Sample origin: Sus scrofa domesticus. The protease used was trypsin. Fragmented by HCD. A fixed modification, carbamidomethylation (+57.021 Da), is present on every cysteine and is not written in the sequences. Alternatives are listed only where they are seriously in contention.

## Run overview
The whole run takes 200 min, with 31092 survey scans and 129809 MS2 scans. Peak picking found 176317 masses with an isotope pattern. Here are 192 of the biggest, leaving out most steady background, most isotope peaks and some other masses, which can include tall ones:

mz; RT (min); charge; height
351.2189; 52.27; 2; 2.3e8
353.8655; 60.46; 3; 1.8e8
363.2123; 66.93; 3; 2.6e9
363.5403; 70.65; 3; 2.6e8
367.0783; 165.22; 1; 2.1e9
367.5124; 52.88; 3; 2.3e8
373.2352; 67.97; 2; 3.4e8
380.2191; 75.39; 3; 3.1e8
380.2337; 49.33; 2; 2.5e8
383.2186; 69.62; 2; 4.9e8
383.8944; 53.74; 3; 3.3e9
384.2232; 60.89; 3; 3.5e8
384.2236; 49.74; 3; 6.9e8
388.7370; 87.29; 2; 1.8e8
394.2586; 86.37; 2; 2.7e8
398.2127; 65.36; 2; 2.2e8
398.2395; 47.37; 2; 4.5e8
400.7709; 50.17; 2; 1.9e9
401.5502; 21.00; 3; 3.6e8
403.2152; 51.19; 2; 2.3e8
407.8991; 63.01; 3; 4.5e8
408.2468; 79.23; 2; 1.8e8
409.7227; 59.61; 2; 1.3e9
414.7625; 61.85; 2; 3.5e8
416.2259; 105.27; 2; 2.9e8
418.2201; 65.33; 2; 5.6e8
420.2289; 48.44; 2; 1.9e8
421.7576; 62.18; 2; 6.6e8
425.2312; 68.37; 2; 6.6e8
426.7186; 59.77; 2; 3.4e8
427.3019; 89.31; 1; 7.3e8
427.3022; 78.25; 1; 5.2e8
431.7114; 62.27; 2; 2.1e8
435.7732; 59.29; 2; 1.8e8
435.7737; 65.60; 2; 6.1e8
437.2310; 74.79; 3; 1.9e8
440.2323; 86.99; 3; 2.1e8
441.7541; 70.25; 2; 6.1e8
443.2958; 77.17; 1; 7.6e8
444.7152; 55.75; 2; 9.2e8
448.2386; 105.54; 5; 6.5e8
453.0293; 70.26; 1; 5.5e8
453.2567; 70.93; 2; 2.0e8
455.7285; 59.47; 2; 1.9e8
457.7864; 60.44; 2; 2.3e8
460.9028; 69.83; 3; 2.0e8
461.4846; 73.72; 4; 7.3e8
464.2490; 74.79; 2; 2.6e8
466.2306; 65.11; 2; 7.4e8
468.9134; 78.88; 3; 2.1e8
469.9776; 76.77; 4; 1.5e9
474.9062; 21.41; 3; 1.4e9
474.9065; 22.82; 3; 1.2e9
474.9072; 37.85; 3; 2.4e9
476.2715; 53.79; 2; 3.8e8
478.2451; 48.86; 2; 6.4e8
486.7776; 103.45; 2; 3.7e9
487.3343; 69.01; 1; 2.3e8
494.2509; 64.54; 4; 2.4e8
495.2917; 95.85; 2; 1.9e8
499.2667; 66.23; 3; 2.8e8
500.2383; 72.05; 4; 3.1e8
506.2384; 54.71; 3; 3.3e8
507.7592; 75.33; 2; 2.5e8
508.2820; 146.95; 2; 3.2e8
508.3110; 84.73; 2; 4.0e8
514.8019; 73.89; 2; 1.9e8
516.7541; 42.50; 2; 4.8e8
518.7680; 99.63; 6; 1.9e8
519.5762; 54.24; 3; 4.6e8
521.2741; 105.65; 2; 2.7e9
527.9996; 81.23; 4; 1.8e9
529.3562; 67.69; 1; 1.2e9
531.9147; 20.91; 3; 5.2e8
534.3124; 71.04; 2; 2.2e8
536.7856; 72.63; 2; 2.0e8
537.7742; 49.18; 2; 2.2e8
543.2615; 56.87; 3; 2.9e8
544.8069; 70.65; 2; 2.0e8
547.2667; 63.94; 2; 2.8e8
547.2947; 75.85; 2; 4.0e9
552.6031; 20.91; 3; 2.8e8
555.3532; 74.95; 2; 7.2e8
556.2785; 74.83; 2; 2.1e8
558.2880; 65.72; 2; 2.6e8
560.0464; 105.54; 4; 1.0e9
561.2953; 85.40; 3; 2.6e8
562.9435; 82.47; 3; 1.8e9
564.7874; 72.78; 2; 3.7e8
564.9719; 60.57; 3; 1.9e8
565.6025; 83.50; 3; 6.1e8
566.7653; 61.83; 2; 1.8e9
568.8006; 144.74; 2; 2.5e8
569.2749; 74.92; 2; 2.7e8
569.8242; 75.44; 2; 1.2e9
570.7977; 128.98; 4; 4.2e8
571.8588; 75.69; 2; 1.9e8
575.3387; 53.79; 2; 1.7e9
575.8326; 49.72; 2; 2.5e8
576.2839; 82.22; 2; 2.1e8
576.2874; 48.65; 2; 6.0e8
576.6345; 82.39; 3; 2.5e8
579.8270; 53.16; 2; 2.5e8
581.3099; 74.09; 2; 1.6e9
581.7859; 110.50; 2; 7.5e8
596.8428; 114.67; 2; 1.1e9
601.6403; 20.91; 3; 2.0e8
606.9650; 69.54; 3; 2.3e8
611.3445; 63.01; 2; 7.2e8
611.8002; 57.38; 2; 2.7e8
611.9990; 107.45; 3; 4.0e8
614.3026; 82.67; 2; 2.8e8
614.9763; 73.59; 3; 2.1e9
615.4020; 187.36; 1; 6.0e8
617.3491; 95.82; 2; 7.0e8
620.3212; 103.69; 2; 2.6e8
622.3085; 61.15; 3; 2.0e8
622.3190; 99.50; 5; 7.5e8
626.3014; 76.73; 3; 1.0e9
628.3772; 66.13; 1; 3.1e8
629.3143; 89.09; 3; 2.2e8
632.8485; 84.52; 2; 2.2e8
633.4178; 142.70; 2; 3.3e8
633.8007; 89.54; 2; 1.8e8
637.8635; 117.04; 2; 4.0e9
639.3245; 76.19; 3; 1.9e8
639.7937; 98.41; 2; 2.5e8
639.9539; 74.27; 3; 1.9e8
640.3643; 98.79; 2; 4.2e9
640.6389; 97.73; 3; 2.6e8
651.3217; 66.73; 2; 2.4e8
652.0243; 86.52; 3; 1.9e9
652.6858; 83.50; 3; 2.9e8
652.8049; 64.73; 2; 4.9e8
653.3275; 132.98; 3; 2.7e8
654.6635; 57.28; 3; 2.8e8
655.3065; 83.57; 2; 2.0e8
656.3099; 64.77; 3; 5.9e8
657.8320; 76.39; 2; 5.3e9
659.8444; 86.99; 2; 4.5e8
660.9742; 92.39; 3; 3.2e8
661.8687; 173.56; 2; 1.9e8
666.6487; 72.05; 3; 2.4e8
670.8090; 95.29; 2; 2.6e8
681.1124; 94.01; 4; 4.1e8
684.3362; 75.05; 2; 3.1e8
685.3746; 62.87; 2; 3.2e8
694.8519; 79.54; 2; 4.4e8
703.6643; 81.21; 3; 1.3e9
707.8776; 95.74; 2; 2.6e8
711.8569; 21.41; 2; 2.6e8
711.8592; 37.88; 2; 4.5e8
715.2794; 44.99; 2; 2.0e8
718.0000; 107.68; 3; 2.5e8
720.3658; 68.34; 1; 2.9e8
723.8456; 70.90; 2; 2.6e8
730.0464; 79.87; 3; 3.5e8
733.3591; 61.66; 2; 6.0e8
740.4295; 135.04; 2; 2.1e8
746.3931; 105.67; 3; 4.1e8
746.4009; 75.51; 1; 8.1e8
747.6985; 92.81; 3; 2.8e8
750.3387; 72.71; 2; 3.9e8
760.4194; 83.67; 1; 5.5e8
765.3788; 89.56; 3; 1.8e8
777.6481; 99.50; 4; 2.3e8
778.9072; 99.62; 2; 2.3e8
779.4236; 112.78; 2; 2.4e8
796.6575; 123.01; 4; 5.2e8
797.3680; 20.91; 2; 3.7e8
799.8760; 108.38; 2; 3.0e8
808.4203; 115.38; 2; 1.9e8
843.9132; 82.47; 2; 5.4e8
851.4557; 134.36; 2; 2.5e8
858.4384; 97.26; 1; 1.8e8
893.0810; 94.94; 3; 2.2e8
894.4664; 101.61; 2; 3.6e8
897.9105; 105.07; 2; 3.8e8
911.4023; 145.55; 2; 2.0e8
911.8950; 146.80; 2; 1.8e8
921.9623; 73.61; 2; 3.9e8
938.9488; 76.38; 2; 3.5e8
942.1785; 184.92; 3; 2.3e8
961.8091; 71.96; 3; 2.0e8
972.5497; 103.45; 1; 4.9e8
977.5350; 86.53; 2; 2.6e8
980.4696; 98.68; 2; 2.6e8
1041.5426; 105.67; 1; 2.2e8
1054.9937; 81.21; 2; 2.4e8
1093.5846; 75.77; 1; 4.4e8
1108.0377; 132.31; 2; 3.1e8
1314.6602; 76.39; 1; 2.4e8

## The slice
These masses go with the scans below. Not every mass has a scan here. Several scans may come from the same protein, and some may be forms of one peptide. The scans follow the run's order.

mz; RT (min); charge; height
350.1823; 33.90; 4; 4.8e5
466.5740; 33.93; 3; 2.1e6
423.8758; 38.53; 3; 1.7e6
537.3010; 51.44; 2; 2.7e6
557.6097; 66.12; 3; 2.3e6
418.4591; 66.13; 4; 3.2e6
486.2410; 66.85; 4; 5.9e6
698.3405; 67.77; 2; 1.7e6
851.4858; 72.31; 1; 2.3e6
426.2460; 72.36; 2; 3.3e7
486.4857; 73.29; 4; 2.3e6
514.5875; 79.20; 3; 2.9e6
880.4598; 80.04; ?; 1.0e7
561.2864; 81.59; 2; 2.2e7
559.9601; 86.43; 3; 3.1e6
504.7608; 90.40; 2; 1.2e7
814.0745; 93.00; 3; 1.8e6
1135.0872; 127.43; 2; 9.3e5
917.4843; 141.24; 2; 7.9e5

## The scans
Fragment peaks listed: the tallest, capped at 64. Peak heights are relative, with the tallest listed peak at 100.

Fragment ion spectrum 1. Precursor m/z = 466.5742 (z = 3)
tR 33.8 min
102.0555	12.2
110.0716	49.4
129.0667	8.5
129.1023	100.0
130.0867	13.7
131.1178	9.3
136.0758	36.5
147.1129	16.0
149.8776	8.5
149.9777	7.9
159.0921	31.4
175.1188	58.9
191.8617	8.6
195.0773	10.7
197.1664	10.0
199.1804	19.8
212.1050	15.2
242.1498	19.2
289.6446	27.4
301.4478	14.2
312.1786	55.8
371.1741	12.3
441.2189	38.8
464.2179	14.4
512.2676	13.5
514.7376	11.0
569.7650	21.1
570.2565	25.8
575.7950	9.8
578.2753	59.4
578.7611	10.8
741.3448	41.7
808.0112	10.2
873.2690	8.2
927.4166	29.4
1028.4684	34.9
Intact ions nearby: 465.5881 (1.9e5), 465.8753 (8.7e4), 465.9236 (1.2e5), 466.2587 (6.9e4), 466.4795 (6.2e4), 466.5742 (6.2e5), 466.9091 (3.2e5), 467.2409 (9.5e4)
Likeliest peptide: KLQTWYHEHR
Reliability: secure, 99%
Protein: Glucose-6-phosphate isomerase (GPI, P08059)
Fragment ions:
  102.0555 immonium E
  110.0716 immonium H
  136.0758 immonium Y
  159.0921 immonium W
  175.1188 y1
  212.1050 y3-H2O(2+)
  242.1498 int. LQ
  289.6446 y4(2+)
  312.1786 y2
  371.1741 y5(2+)
  441.2189 y3
  464.2179 y6(2+)
  514.7376 y7(2+)
  569.7650 y8-H2O(2+)
  570.2565 y8-NH3(2+)
  578.2753 y4
  578.7611 y8(2+)
  741.3448 y5
  927.4166 y6
  1028.4684 y7

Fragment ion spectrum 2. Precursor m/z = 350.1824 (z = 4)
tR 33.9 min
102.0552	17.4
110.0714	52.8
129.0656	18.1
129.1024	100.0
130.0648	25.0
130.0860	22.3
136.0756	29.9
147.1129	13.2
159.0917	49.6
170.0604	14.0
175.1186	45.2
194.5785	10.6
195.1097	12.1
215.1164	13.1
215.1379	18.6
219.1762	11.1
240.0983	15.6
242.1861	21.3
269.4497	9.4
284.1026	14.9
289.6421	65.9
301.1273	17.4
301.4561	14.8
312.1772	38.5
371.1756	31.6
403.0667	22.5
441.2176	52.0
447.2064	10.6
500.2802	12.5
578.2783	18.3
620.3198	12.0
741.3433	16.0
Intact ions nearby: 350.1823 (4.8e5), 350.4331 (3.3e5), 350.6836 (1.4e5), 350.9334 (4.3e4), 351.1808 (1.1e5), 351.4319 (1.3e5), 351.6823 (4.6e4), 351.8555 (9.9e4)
Same neutral mass as scan 1, in a different charge state and at about the same time. Shared peaks include that scan's y1, y2, y3, y4, y4(2+), y5 and y5(2+).
Likeliest peptide: KLQTWYHEHR
Reliability: secure, 99%
Protein: Glucose-6-phosphate isomerase (GPI, P08059)
Fragment ions:
  102.0552 immonium E
  110.0714 immonium H
  136.0756 immonium Y
  159.0917 immonium W
  175.1186 y1
  242.1861 b2
  289.6421 y4(2+)
  301.1273 int. YH
  312.1772 y2
  371.1756 y5(2+)
  441.2176 y3
  578.2783 y4
  741.3433 y5

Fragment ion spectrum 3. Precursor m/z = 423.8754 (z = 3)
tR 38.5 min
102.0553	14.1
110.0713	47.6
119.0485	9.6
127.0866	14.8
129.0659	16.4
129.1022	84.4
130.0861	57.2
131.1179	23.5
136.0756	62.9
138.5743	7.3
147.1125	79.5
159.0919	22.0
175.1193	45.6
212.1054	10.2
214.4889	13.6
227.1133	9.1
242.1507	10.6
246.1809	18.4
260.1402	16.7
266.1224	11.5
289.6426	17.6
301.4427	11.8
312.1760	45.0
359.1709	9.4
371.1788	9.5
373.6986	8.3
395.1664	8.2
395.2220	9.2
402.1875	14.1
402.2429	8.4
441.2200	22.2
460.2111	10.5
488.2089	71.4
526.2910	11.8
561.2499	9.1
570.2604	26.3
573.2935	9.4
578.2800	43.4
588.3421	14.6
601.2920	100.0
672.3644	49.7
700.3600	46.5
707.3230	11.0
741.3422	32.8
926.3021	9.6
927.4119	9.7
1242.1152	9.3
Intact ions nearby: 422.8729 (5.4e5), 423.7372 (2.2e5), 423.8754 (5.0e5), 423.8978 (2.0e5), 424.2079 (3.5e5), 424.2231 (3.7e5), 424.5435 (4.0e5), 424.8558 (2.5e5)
Compared with scan 2, this peptide measures about 128.10 Da lighter. The peaks in common include scan 2's y1, y2, y3, y4, y4(2+), y5 and y5(2+).
Likeliest peptide: LQTWYHEHR
Reliability: secure, 98%
Protein: Glucose-6-phosphate isomerase (GPI, P08059)
Fragment ions:
  102.0553 immonium E
  110.0713 immonium H
  136.0756 immonium Y
  159.0919 immonium W
  175.1193 y1
  212.1054 y3-H2O(2+)
  242.1507 b2
  289.6426 y4(2+)
  312.1760 y2
  371.1788 y5(2+)
  441.2200 y3
  561.2499 y4-NH3
  570.2604 y8-NH3(2+)
  578.2800 y4
  741.3422 y5
  927.4119 y6

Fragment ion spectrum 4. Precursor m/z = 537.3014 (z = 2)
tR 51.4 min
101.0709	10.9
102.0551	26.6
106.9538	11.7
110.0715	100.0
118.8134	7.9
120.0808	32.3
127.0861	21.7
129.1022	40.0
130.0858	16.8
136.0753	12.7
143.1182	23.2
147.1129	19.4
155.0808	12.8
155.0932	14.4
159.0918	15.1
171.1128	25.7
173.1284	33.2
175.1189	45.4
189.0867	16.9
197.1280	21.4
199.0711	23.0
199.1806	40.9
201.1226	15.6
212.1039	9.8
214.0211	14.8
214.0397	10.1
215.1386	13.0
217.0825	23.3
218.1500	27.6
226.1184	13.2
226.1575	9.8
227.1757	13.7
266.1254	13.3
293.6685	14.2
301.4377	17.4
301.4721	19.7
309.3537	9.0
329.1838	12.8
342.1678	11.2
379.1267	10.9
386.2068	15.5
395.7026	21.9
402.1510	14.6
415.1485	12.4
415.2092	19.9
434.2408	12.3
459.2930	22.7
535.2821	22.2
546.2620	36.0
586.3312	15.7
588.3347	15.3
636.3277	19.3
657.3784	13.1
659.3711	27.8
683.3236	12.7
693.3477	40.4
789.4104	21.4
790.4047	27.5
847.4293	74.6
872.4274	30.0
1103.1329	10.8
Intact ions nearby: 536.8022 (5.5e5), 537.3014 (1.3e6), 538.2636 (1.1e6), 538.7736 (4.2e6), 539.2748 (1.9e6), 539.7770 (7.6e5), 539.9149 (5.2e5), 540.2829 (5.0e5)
Likeliest peptide: LLGPGTTTTGR
Reliability: secure, 99%
Protein: SH3 and multiple ankyrin repeat domains protein 3 (A0A8D1INV5)
Fragment ions:
  175.1189 y1
  199.1806 a2
  212.1039 int. GPG
  227.1757 b2
  395.7026 y8(2+)
  415.2092 y9-H2O(2+)
  434.2408 y4
  535.2821 y5
  636.3277 y6
  693.3477 y7
  790.4047 y8
  847.4293 y9

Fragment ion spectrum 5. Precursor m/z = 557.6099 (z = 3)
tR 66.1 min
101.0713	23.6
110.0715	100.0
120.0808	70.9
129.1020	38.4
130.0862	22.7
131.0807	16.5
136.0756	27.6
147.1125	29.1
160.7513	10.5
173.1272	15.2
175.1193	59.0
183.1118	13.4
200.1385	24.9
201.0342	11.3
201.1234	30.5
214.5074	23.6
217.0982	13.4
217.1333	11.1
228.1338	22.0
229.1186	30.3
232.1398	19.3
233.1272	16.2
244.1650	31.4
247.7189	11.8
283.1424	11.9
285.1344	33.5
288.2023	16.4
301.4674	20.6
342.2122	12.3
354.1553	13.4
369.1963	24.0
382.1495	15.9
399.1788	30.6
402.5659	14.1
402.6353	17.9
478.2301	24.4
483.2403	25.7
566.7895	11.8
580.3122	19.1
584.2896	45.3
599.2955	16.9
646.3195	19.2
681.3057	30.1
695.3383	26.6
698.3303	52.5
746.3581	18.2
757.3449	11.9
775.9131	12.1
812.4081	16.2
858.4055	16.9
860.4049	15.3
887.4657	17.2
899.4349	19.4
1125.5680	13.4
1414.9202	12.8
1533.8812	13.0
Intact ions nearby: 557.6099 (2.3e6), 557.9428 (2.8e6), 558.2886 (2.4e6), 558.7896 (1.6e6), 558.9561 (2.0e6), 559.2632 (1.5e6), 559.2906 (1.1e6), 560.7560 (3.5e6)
Likeliest peptide: FNHFSLNLNTNHGR
Reliability: secure, 99%
Protein: Glucose-6-phosphate isomerase (GPI, P08059)
Fragment ions:
  110.0715 immonium H
  120.0808 immonium F
  175.1193 y1
  232.1398 y2
  369.1963 y3
  382.1495 b3-NH3
  399.1788 b3
  483.2403 y4
  584.2896 y5
  681.3057 y6-NH3
  698.3303 y6
  746.3581 b6
  860.4049 b7
  1125.5680 y10

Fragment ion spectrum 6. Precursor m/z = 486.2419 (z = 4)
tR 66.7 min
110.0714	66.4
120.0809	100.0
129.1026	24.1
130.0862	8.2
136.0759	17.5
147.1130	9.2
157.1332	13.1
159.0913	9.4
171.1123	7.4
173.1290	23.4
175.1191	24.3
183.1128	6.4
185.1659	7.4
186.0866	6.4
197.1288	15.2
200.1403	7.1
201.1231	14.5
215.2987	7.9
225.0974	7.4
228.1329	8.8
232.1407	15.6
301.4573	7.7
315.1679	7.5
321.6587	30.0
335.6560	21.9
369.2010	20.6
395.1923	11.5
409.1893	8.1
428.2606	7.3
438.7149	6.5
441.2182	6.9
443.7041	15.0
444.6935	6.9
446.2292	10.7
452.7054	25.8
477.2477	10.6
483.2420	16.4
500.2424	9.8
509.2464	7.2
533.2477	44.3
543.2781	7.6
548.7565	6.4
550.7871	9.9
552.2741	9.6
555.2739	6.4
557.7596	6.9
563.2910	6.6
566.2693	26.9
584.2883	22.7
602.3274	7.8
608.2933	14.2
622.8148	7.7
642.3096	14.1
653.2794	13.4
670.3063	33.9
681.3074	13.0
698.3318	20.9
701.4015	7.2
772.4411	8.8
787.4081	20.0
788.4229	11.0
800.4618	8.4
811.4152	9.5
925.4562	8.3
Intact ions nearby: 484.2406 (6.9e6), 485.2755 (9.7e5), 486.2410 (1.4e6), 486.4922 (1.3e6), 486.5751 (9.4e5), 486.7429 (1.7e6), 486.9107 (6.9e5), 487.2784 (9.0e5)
Relative to scan 5, the neutral mass is about 271.13 Da heavier. The peaks in common include that scan's y1, y2, y3, y4, y5 and y6. Moved by the same mass: that scan's b3 to 670.3063 (b5 here).
Likeliest peptide: DRFNHFSLNLNTNHGR
Reliability: secure, 99%
Protein: Glucose-6-phosphate isomerase (GPI, P08059)
Fragment ions:
  110.0714 immonium H
  120.0809 immonium F
  173.1290 int. SL-CO
  175.1191 y1
  183.1128 int. SL-H2O
  200.1403 int. LN-CO
  201.1231 int. SL
  228.1329 int. LN
  232.1407 y2
  315.1679 int. SLN
  335.6560 b5(2+)
  369.2010 y3
  409.1893 b6(2+)
  443.7041 b7-H2O(2+)
  452.7054 b7(2+)
  483.2420 y4
  500.2424 b8-H2O(2+)
  509.2464 b8(2+)
  533.2477 b4
  555.2739 int. RFNH
  557.7596 b9-NH3(2+)
  563.2910 y10(2+)
  566.2693 b9(2+)
  584.2883 y5
  622.8148 b10(2+)
  642.3096 a5
  653.2794 b5-NH3
  670.3063 b5
  681.3074 y6-NH3
  698.3318 y6
  811.4152 y7
  925.4562 y8

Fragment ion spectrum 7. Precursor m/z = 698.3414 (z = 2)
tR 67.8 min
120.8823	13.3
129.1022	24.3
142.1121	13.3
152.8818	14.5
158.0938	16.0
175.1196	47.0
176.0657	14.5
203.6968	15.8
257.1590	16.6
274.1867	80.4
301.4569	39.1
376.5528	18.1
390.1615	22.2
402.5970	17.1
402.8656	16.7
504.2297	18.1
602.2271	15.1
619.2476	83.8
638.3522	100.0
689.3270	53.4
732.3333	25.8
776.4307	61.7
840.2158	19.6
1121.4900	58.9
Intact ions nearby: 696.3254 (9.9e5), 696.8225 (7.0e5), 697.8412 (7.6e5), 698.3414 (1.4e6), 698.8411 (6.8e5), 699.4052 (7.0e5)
Likeliest peptide: RMSEDLPYEVR via the M+1 peak
Reliability: secure, 99%
Protein: Aspartoacylase (ASPA, B1PK17)
Fragment ions:
  158.0938 y1-NH3
  175.1196 y1
  257.1590 y2-NH3
  274.1867 y2
  504.2297 b4
  602.2271 b5-NH3
  619.2476 b5
  689.3270 precursor-NH3(2+)
  732.3333 b6
  776.4307 y6
  1121.4900 b9

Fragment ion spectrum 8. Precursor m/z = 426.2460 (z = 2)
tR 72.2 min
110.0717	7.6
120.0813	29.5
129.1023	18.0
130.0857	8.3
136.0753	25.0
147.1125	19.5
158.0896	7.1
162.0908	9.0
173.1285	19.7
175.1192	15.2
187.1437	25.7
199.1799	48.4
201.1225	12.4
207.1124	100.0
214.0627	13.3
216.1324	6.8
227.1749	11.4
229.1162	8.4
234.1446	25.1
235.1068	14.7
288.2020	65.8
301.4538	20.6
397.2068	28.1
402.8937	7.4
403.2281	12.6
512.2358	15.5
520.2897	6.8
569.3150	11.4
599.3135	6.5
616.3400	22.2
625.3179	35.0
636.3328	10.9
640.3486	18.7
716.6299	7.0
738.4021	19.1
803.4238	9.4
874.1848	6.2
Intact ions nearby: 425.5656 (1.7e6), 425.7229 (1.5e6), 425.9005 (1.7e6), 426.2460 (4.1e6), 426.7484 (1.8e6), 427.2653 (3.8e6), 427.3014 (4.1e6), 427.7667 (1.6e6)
Likeliest peptide: ILLDYSK
Reliability: secure, 99%
Protein: Glucose-6-phosphate isomerase (GPI, P08059)
Fragment ions:
  129.1023 y1-H2O
  130.0857 y1-NH3
  136.0753 immonium Y
  147.1125 y1
  199.1799 a2
  216.1324 y2-H2O
  227.1749 b2
  234.1446 y2
  397.2068 y3
  512.2358 y4
  625.3179 y5
  738.4021 y6

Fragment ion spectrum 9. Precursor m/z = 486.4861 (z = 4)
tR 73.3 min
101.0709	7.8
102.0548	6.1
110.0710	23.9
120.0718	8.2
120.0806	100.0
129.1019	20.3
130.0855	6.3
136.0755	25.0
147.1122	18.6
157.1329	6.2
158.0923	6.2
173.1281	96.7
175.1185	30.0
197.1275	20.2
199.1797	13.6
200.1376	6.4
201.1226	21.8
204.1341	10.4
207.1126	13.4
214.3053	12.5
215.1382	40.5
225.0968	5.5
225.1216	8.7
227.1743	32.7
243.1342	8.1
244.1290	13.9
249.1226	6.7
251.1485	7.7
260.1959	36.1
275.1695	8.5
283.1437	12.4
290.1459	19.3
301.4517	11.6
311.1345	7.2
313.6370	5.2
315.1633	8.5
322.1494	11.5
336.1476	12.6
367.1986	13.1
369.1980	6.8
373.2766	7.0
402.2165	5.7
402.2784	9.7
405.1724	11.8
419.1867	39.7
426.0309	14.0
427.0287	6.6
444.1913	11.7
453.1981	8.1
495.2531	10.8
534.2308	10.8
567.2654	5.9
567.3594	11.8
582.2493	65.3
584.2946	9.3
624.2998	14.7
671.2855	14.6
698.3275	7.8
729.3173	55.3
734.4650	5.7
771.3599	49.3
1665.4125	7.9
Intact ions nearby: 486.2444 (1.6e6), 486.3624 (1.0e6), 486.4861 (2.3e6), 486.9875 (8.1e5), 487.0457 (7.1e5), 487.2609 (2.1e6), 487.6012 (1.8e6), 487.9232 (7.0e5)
Against scan 6, this peptide measures about 0.98 Da heavier. Shared peaks include scan 6's y1, y3, y5 and y6. Shifted by that mass, divided by the ion's charge: scan 6's b4 to 534.2308, b5 to 671.2855, b5(2+) to 336.1476, b7(2+) to 453.1981.
Likeliest peptide: DRFN(+0.98)HFSLNLNTNHGR
Reliability: probable, 85%
Protein: Glucose-6-phosphate isomerase (GPI, P08059)
Fragment ions:
  110.0710 immonium H
  120.0806 immonium F
  158.0923 y1-NH3
  175.1185 y1
  315.1633 int. SLN
  336.1476 b5(2+)
  369.1980 y3
  444.1913 b7-H2O(2+)
  453.1981 b7(2+)
  534.2308 b4
  567.2654 y5-NH3
  584.2946 y5
  671.2855 b5
  698.3275 y6

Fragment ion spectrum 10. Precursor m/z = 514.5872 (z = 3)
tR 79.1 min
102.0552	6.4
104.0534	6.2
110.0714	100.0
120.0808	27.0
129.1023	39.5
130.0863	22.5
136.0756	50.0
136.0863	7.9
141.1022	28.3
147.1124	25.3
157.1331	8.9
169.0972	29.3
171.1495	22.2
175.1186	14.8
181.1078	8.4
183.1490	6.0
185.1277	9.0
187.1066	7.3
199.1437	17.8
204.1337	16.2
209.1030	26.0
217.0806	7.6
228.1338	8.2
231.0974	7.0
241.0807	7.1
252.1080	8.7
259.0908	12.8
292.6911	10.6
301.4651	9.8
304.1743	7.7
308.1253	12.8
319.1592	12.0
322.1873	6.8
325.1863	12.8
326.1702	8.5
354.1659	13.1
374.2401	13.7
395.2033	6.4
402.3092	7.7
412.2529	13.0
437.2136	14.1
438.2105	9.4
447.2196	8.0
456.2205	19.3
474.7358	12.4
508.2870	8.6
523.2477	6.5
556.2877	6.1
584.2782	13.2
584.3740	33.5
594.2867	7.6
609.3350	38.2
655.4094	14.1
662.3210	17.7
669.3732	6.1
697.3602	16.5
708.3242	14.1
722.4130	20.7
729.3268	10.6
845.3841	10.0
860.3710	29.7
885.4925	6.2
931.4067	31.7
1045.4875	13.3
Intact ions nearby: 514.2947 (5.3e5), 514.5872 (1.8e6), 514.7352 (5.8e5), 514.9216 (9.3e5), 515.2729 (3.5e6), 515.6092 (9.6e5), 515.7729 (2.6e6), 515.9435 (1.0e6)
Likeliest peptide: HALDFIHNFNEGK
Reliability: secure, 99%
Protein: Aspartoacylase (ASPA, B1PK17)
Fragment ions:
  102.0552 immonium E
  110.0714 immonium H
  120.0808 immonium F
  129.1023 y1-H2O
  130.0863 y1-NH3
  147.1124 y1
  181.1078 a2
  187.1066 y2-NH3
  204.1337 y2
  209.1030 b2
  304.1743 b3-H2O
  322.1873 b3
  437.2136 b4
  447.2196 y4
  474.7358 b8(2+)
  556.2877 a5
  584.2782 b5
  594.2867 y5
  669.3732 a6
  697.3602 b6
  708.3242 y6
  845.3841 y7
Probable second peptide in the scan: SGYITIGYR/2 at m/z 515.27, with y1 175.1186, b3 308.1253, y3 395.2033, y4 508.2870, y5 609.3350, y6 722.4130

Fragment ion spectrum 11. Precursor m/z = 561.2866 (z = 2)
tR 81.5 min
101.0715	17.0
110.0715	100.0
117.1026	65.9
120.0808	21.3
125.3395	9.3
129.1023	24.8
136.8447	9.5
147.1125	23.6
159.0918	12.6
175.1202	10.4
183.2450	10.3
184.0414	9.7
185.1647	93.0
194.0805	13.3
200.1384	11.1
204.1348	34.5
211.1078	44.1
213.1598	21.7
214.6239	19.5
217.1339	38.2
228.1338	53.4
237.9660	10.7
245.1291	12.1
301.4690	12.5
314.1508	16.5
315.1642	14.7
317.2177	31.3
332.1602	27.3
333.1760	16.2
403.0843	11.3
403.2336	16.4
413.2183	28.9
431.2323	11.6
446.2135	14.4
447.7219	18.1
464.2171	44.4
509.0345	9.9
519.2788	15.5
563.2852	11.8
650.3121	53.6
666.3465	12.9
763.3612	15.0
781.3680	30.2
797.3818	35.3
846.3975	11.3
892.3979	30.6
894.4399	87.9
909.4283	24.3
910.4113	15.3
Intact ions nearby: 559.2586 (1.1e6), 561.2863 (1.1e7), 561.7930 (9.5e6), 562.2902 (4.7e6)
Likeliest peptide: VQPFSVMEGK
Reliability: secure, 99%
Protein: Lysosome-associated membrane glycoprotein 2 (LAMP2, A0A8D1V2V5)
Fragment ions:
  101.0715 immonium Q
  120.0808 immonium F
  129.1023 y1-H2O
  147.1125 y1
  200.1384 a2
  204.1348 y2
  211.1078 b2-NH3
  228.1338 b2
  314.1508 int. PFS-H2O
  315.1642 y3-H2O
  332.1602 int. PFS
  333.1760 y3
  447.7219 y8(2+)
  464.2171 y4
  563.2852 y5
  650.3121 y6
  797.3818 y7
  894.4399 y8

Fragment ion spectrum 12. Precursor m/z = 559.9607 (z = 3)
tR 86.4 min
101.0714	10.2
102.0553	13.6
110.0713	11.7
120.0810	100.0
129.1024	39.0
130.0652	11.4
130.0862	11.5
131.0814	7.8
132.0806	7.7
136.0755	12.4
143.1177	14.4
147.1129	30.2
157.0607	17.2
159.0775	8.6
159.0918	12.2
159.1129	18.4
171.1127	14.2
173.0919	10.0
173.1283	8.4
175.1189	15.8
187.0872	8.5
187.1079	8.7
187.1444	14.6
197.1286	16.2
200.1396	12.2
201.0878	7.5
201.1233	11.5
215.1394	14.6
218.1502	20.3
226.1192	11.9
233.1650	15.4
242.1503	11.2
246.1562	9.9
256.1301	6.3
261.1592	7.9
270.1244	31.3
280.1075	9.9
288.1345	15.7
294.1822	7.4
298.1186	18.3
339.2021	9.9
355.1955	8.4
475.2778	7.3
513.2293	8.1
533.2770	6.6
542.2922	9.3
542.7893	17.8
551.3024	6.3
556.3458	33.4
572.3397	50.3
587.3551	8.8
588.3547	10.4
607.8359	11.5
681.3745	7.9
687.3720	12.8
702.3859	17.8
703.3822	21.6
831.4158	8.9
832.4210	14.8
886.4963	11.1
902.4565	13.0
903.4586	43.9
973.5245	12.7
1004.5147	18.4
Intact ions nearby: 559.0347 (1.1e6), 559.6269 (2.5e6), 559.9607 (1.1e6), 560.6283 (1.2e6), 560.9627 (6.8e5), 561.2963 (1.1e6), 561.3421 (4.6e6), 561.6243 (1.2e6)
Likeliest peptide: EWFLQSAKDPSAVAK via the M+1 peak
Reliability: secure, 99%
Protein: Glucose-6-phosphate isomerase (GPI, P08059)
Fragment ions:
  101.0714 immonium Q
  102.0553 a1
  120.0810 immonium F
  129.1024 y1-H2O
  130.0862 y1-NH3
  147.1129 y1
  159.0918 immonium W
  159.1129 y3(2+)
  200.1396 y2-H2O
  201.1233 y2-NH3
  218.1502 y2
  242.1503 int. AVA
  256.1301 int. PSA
  288.1345 a2
  298.1186 b2-H2O
  355.1955 int. PSAV
  542.2922 y11-H2O(2+)
  542.7893 y11-NH3(2+)
  551.3024 y11(2+)
  572.3397 y6
  607.8359 y12(2+)
  681.3745 y13(2+)
  687.3720 y7
  886.4963 y9
  973.5245 y10

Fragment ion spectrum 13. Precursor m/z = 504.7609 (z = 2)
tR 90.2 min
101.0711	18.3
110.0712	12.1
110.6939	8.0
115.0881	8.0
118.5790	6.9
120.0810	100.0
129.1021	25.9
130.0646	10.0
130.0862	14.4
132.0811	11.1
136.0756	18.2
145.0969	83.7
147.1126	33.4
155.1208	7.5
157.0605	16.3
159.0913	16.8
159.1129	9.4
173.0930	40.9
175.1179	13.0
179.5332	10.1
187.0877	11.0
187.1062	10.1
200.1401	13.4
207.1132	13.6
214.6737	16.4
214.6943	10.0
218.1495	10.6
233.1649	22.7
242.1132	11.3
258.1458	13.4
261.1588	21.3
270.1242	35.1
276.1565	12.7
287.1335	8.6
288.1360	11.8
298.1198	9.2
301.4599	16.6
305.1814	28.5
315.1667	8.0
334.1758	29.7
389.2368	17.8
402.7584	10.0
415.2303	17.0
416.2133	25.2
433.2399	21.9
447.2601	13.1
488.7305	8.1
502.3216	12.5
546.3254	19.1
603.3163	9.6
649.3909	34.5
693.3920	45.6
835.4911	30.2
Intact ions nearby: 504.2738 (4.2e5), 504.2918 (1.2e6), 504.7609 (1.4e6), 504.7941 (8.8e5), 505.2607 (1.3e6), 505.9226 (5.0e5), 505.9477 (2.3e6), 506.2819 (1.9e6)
Likeliest peptide: EWFLQSAK
Reliability: secure, 99%
Protein: Glucose-6-phosphate isomerase (GPI, P08059)
Fragment ions:
  101.0711 immonium Q
  120.0810 immonium F
  129.1021 y1-H2O
  130.0862 y1-NH3
  147.1126 y1
  159.0913 immonium W
  200.1401 y2-H2O
  218.1495 y2
  287.1335 int. QSA
  288.1360 a2
  298.1198 b2-H2O
  305.1814 y3
  415.2303 y4-H2O
  416.2133 y4-NH3
  433.2399 y4
  546.3254 y5
  693.3920 y6

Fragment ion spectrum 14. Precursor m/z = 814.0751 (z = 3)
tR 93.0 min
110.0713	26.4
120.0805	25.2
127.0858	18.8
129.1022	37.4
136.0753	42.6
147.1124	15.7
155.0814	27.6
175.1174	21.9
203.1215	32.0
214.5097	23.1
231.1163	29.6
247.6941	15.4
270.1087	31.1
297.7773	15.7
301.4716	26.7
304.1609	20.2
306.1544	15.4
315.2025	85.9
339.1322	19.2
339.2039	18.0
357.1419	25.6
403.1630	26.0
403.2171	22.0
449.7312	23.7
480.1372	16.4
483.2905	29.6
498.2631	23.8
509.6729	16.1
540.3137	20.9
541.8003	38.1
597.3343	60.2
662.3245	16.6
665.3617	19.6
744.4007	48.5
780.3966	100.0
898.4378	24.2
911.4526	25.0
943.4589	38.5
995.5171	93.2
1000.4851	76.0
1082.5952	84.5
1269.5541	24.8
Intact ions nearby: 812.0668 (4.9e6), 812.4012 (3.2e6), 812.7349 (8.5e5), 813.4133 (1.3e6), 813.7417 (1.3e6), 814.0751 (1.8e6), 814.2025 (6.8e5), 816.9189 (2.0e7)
Likeliest peptide: GPRPSGLDYGPGDSPGLAFGGPAPAK via the M+2 peak
Reliability: probable, 90%
Protein: SH3 and multiple ankyrin repeat domains protein 3 (A0A8D1INV5)
Fragment ions:
  120.0805 immonium F
  127.0858 a2
  129.1022 y1-H2O
  136.0753 immonium Y
  147.1124 y1
  155.0814 b2
  270.1087 int. PGD
  315.2025 y3
  339.2039 int. PGLA
  357.1419 int. PGDS
  483.2905 y5
  540.3137 y6
  541.8003 y12(2+)
  597.3343 y7
  744.4007 y8
  780.3966 b8
  943.4589 b9
  1000.4851 b10
  1082.5952 y12

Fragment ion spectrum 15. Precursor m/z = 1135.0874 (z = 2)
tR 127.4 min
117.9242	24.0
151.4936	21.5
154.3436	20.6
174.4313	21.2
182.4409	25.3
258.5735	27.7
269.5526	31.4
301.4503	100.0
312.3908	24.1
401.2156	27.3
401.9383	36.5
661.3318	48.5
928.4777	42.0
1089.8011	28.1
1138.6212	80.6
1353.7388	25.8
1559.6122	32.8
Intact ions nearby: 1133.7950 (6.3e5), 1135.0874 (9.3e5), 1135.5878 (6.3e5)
Likeliest peptide: LGAGAPGLYDSGAPLGPLPYPER via the M+1 peak
Reliability: uncertain, 60%
Protein: SH3 and multiple ankyrin repeat domains protein 3 (A0A8D1INV5), if the peptide is right
Fragment ions:
  401.2156 y3
  661.3318 y5
  928.4777 y8
  1138.6212 y10
  1353.7388 y13

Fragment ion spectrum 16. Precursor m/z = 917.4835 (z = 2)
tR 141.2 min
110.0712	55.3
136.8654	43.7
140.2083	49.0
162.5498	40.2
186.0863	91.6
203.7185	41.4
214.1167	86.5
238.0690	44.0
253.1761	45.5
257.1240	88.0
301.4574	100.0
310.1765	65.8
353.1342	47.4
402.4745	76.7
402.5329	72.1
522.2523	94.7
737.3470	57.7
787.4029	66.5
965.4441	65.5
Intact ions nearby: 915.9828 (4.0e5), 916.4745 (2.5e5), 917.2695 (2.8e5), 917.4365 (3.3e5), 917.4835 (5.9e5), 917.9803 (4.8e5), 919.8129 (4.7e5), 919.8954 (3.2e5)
Likeliest peptide: NAAALTTLLDLGASPDYK
Reliability: probable, 90%
Protein: SH3 and multiple ankyrin repeat domains protein 3 (A0A8D1INV5)
Fragment ions:
  186.0863 b2
  214.1167 int. AAA
  257.1240 b3
  310.1765 y2
  522.2523 y4
  737.3470 y7
  965.4441 y9

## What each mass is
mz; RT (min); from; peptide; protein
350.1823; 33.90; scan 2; KLQTWYHEHR; GPI
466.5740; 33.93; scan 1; KLQTWYHEHR; GPI
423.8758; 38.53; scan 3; LQTWYHEHR; GPI
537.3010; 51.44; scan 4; LLGPGTTTTGR; SH3 and multiple ankyrin repeat domains protein 3 (A0A8D1INV5)
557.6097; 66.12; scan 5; FNHFSLNLNTNHGR; GPI
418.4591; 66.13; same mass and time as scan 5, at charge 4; FNHFSLNLNTNHGR; GPI
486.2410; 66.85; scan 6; DRFNHFSLNLNTNHGR; GPI
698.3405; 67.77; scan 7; RMSEDLPYEVR via the M+1 peak; ASPA
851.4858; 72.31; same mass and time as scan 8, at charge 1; ILLDYSK; GPI
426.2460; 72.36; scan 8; ILLDYSK; GPI
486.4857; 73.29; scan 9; DRFN(+0.98)HFSLNLNTNHGR; GPI
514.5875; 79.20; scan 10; HALDFIHNFNEGK; ASPA
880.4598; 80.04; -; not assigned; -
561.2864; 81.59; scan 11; VQPFSVMEGK; LAMP2
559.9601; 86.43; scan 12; EWFLQSAKDPSAVAK via the M+1 peak; GPI
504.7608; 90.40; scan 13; EWFLQSAK; GPI
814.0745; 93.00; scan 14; GPRPSGLDYGPGDSPGLAFGGPAPAK via the M+2 peak; SH3 and multiple ankyrin repeat domains protein 3 (A0A8D1INV5)
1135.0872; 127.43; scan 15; LGAGAPGLYDSGAPLGPLPYPER via the M+1 peak (uncertain); SH3 and multiple ankyrin repeat domains protein 3 (A0A8D1INV5), if the peptide is right
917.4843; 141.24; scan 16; NAAALTTLLDLGASPDYK; SH3 and multiple ankyrin repeat domains protein 3 (A0A8D1INV5)

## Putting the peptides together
- Scans 1, 2, 3, 5, 6, 8, 9, 12 and 13: 7 peptides of Glucose-6-phosphate isomerase (GPI, P08059). These scans cover residues 12-21, 35-57 and 227-241 of its 558 residues.
- Scans 4, 14 and 16: 3 peptides of SH3 and multiple ankyrin repeat domains protein 3 (A0A8D1INV5). These scans cover residues 268-285, 1067-1092 and 1133-1143 of its 1811 residues. Scan 15 may belong here too.
- Scans 7 and 10: 2 peptides of Aspartoacylase (ASPA, B1PK17). These scans cover residues 81-91 and 201-213 of its 313 residues.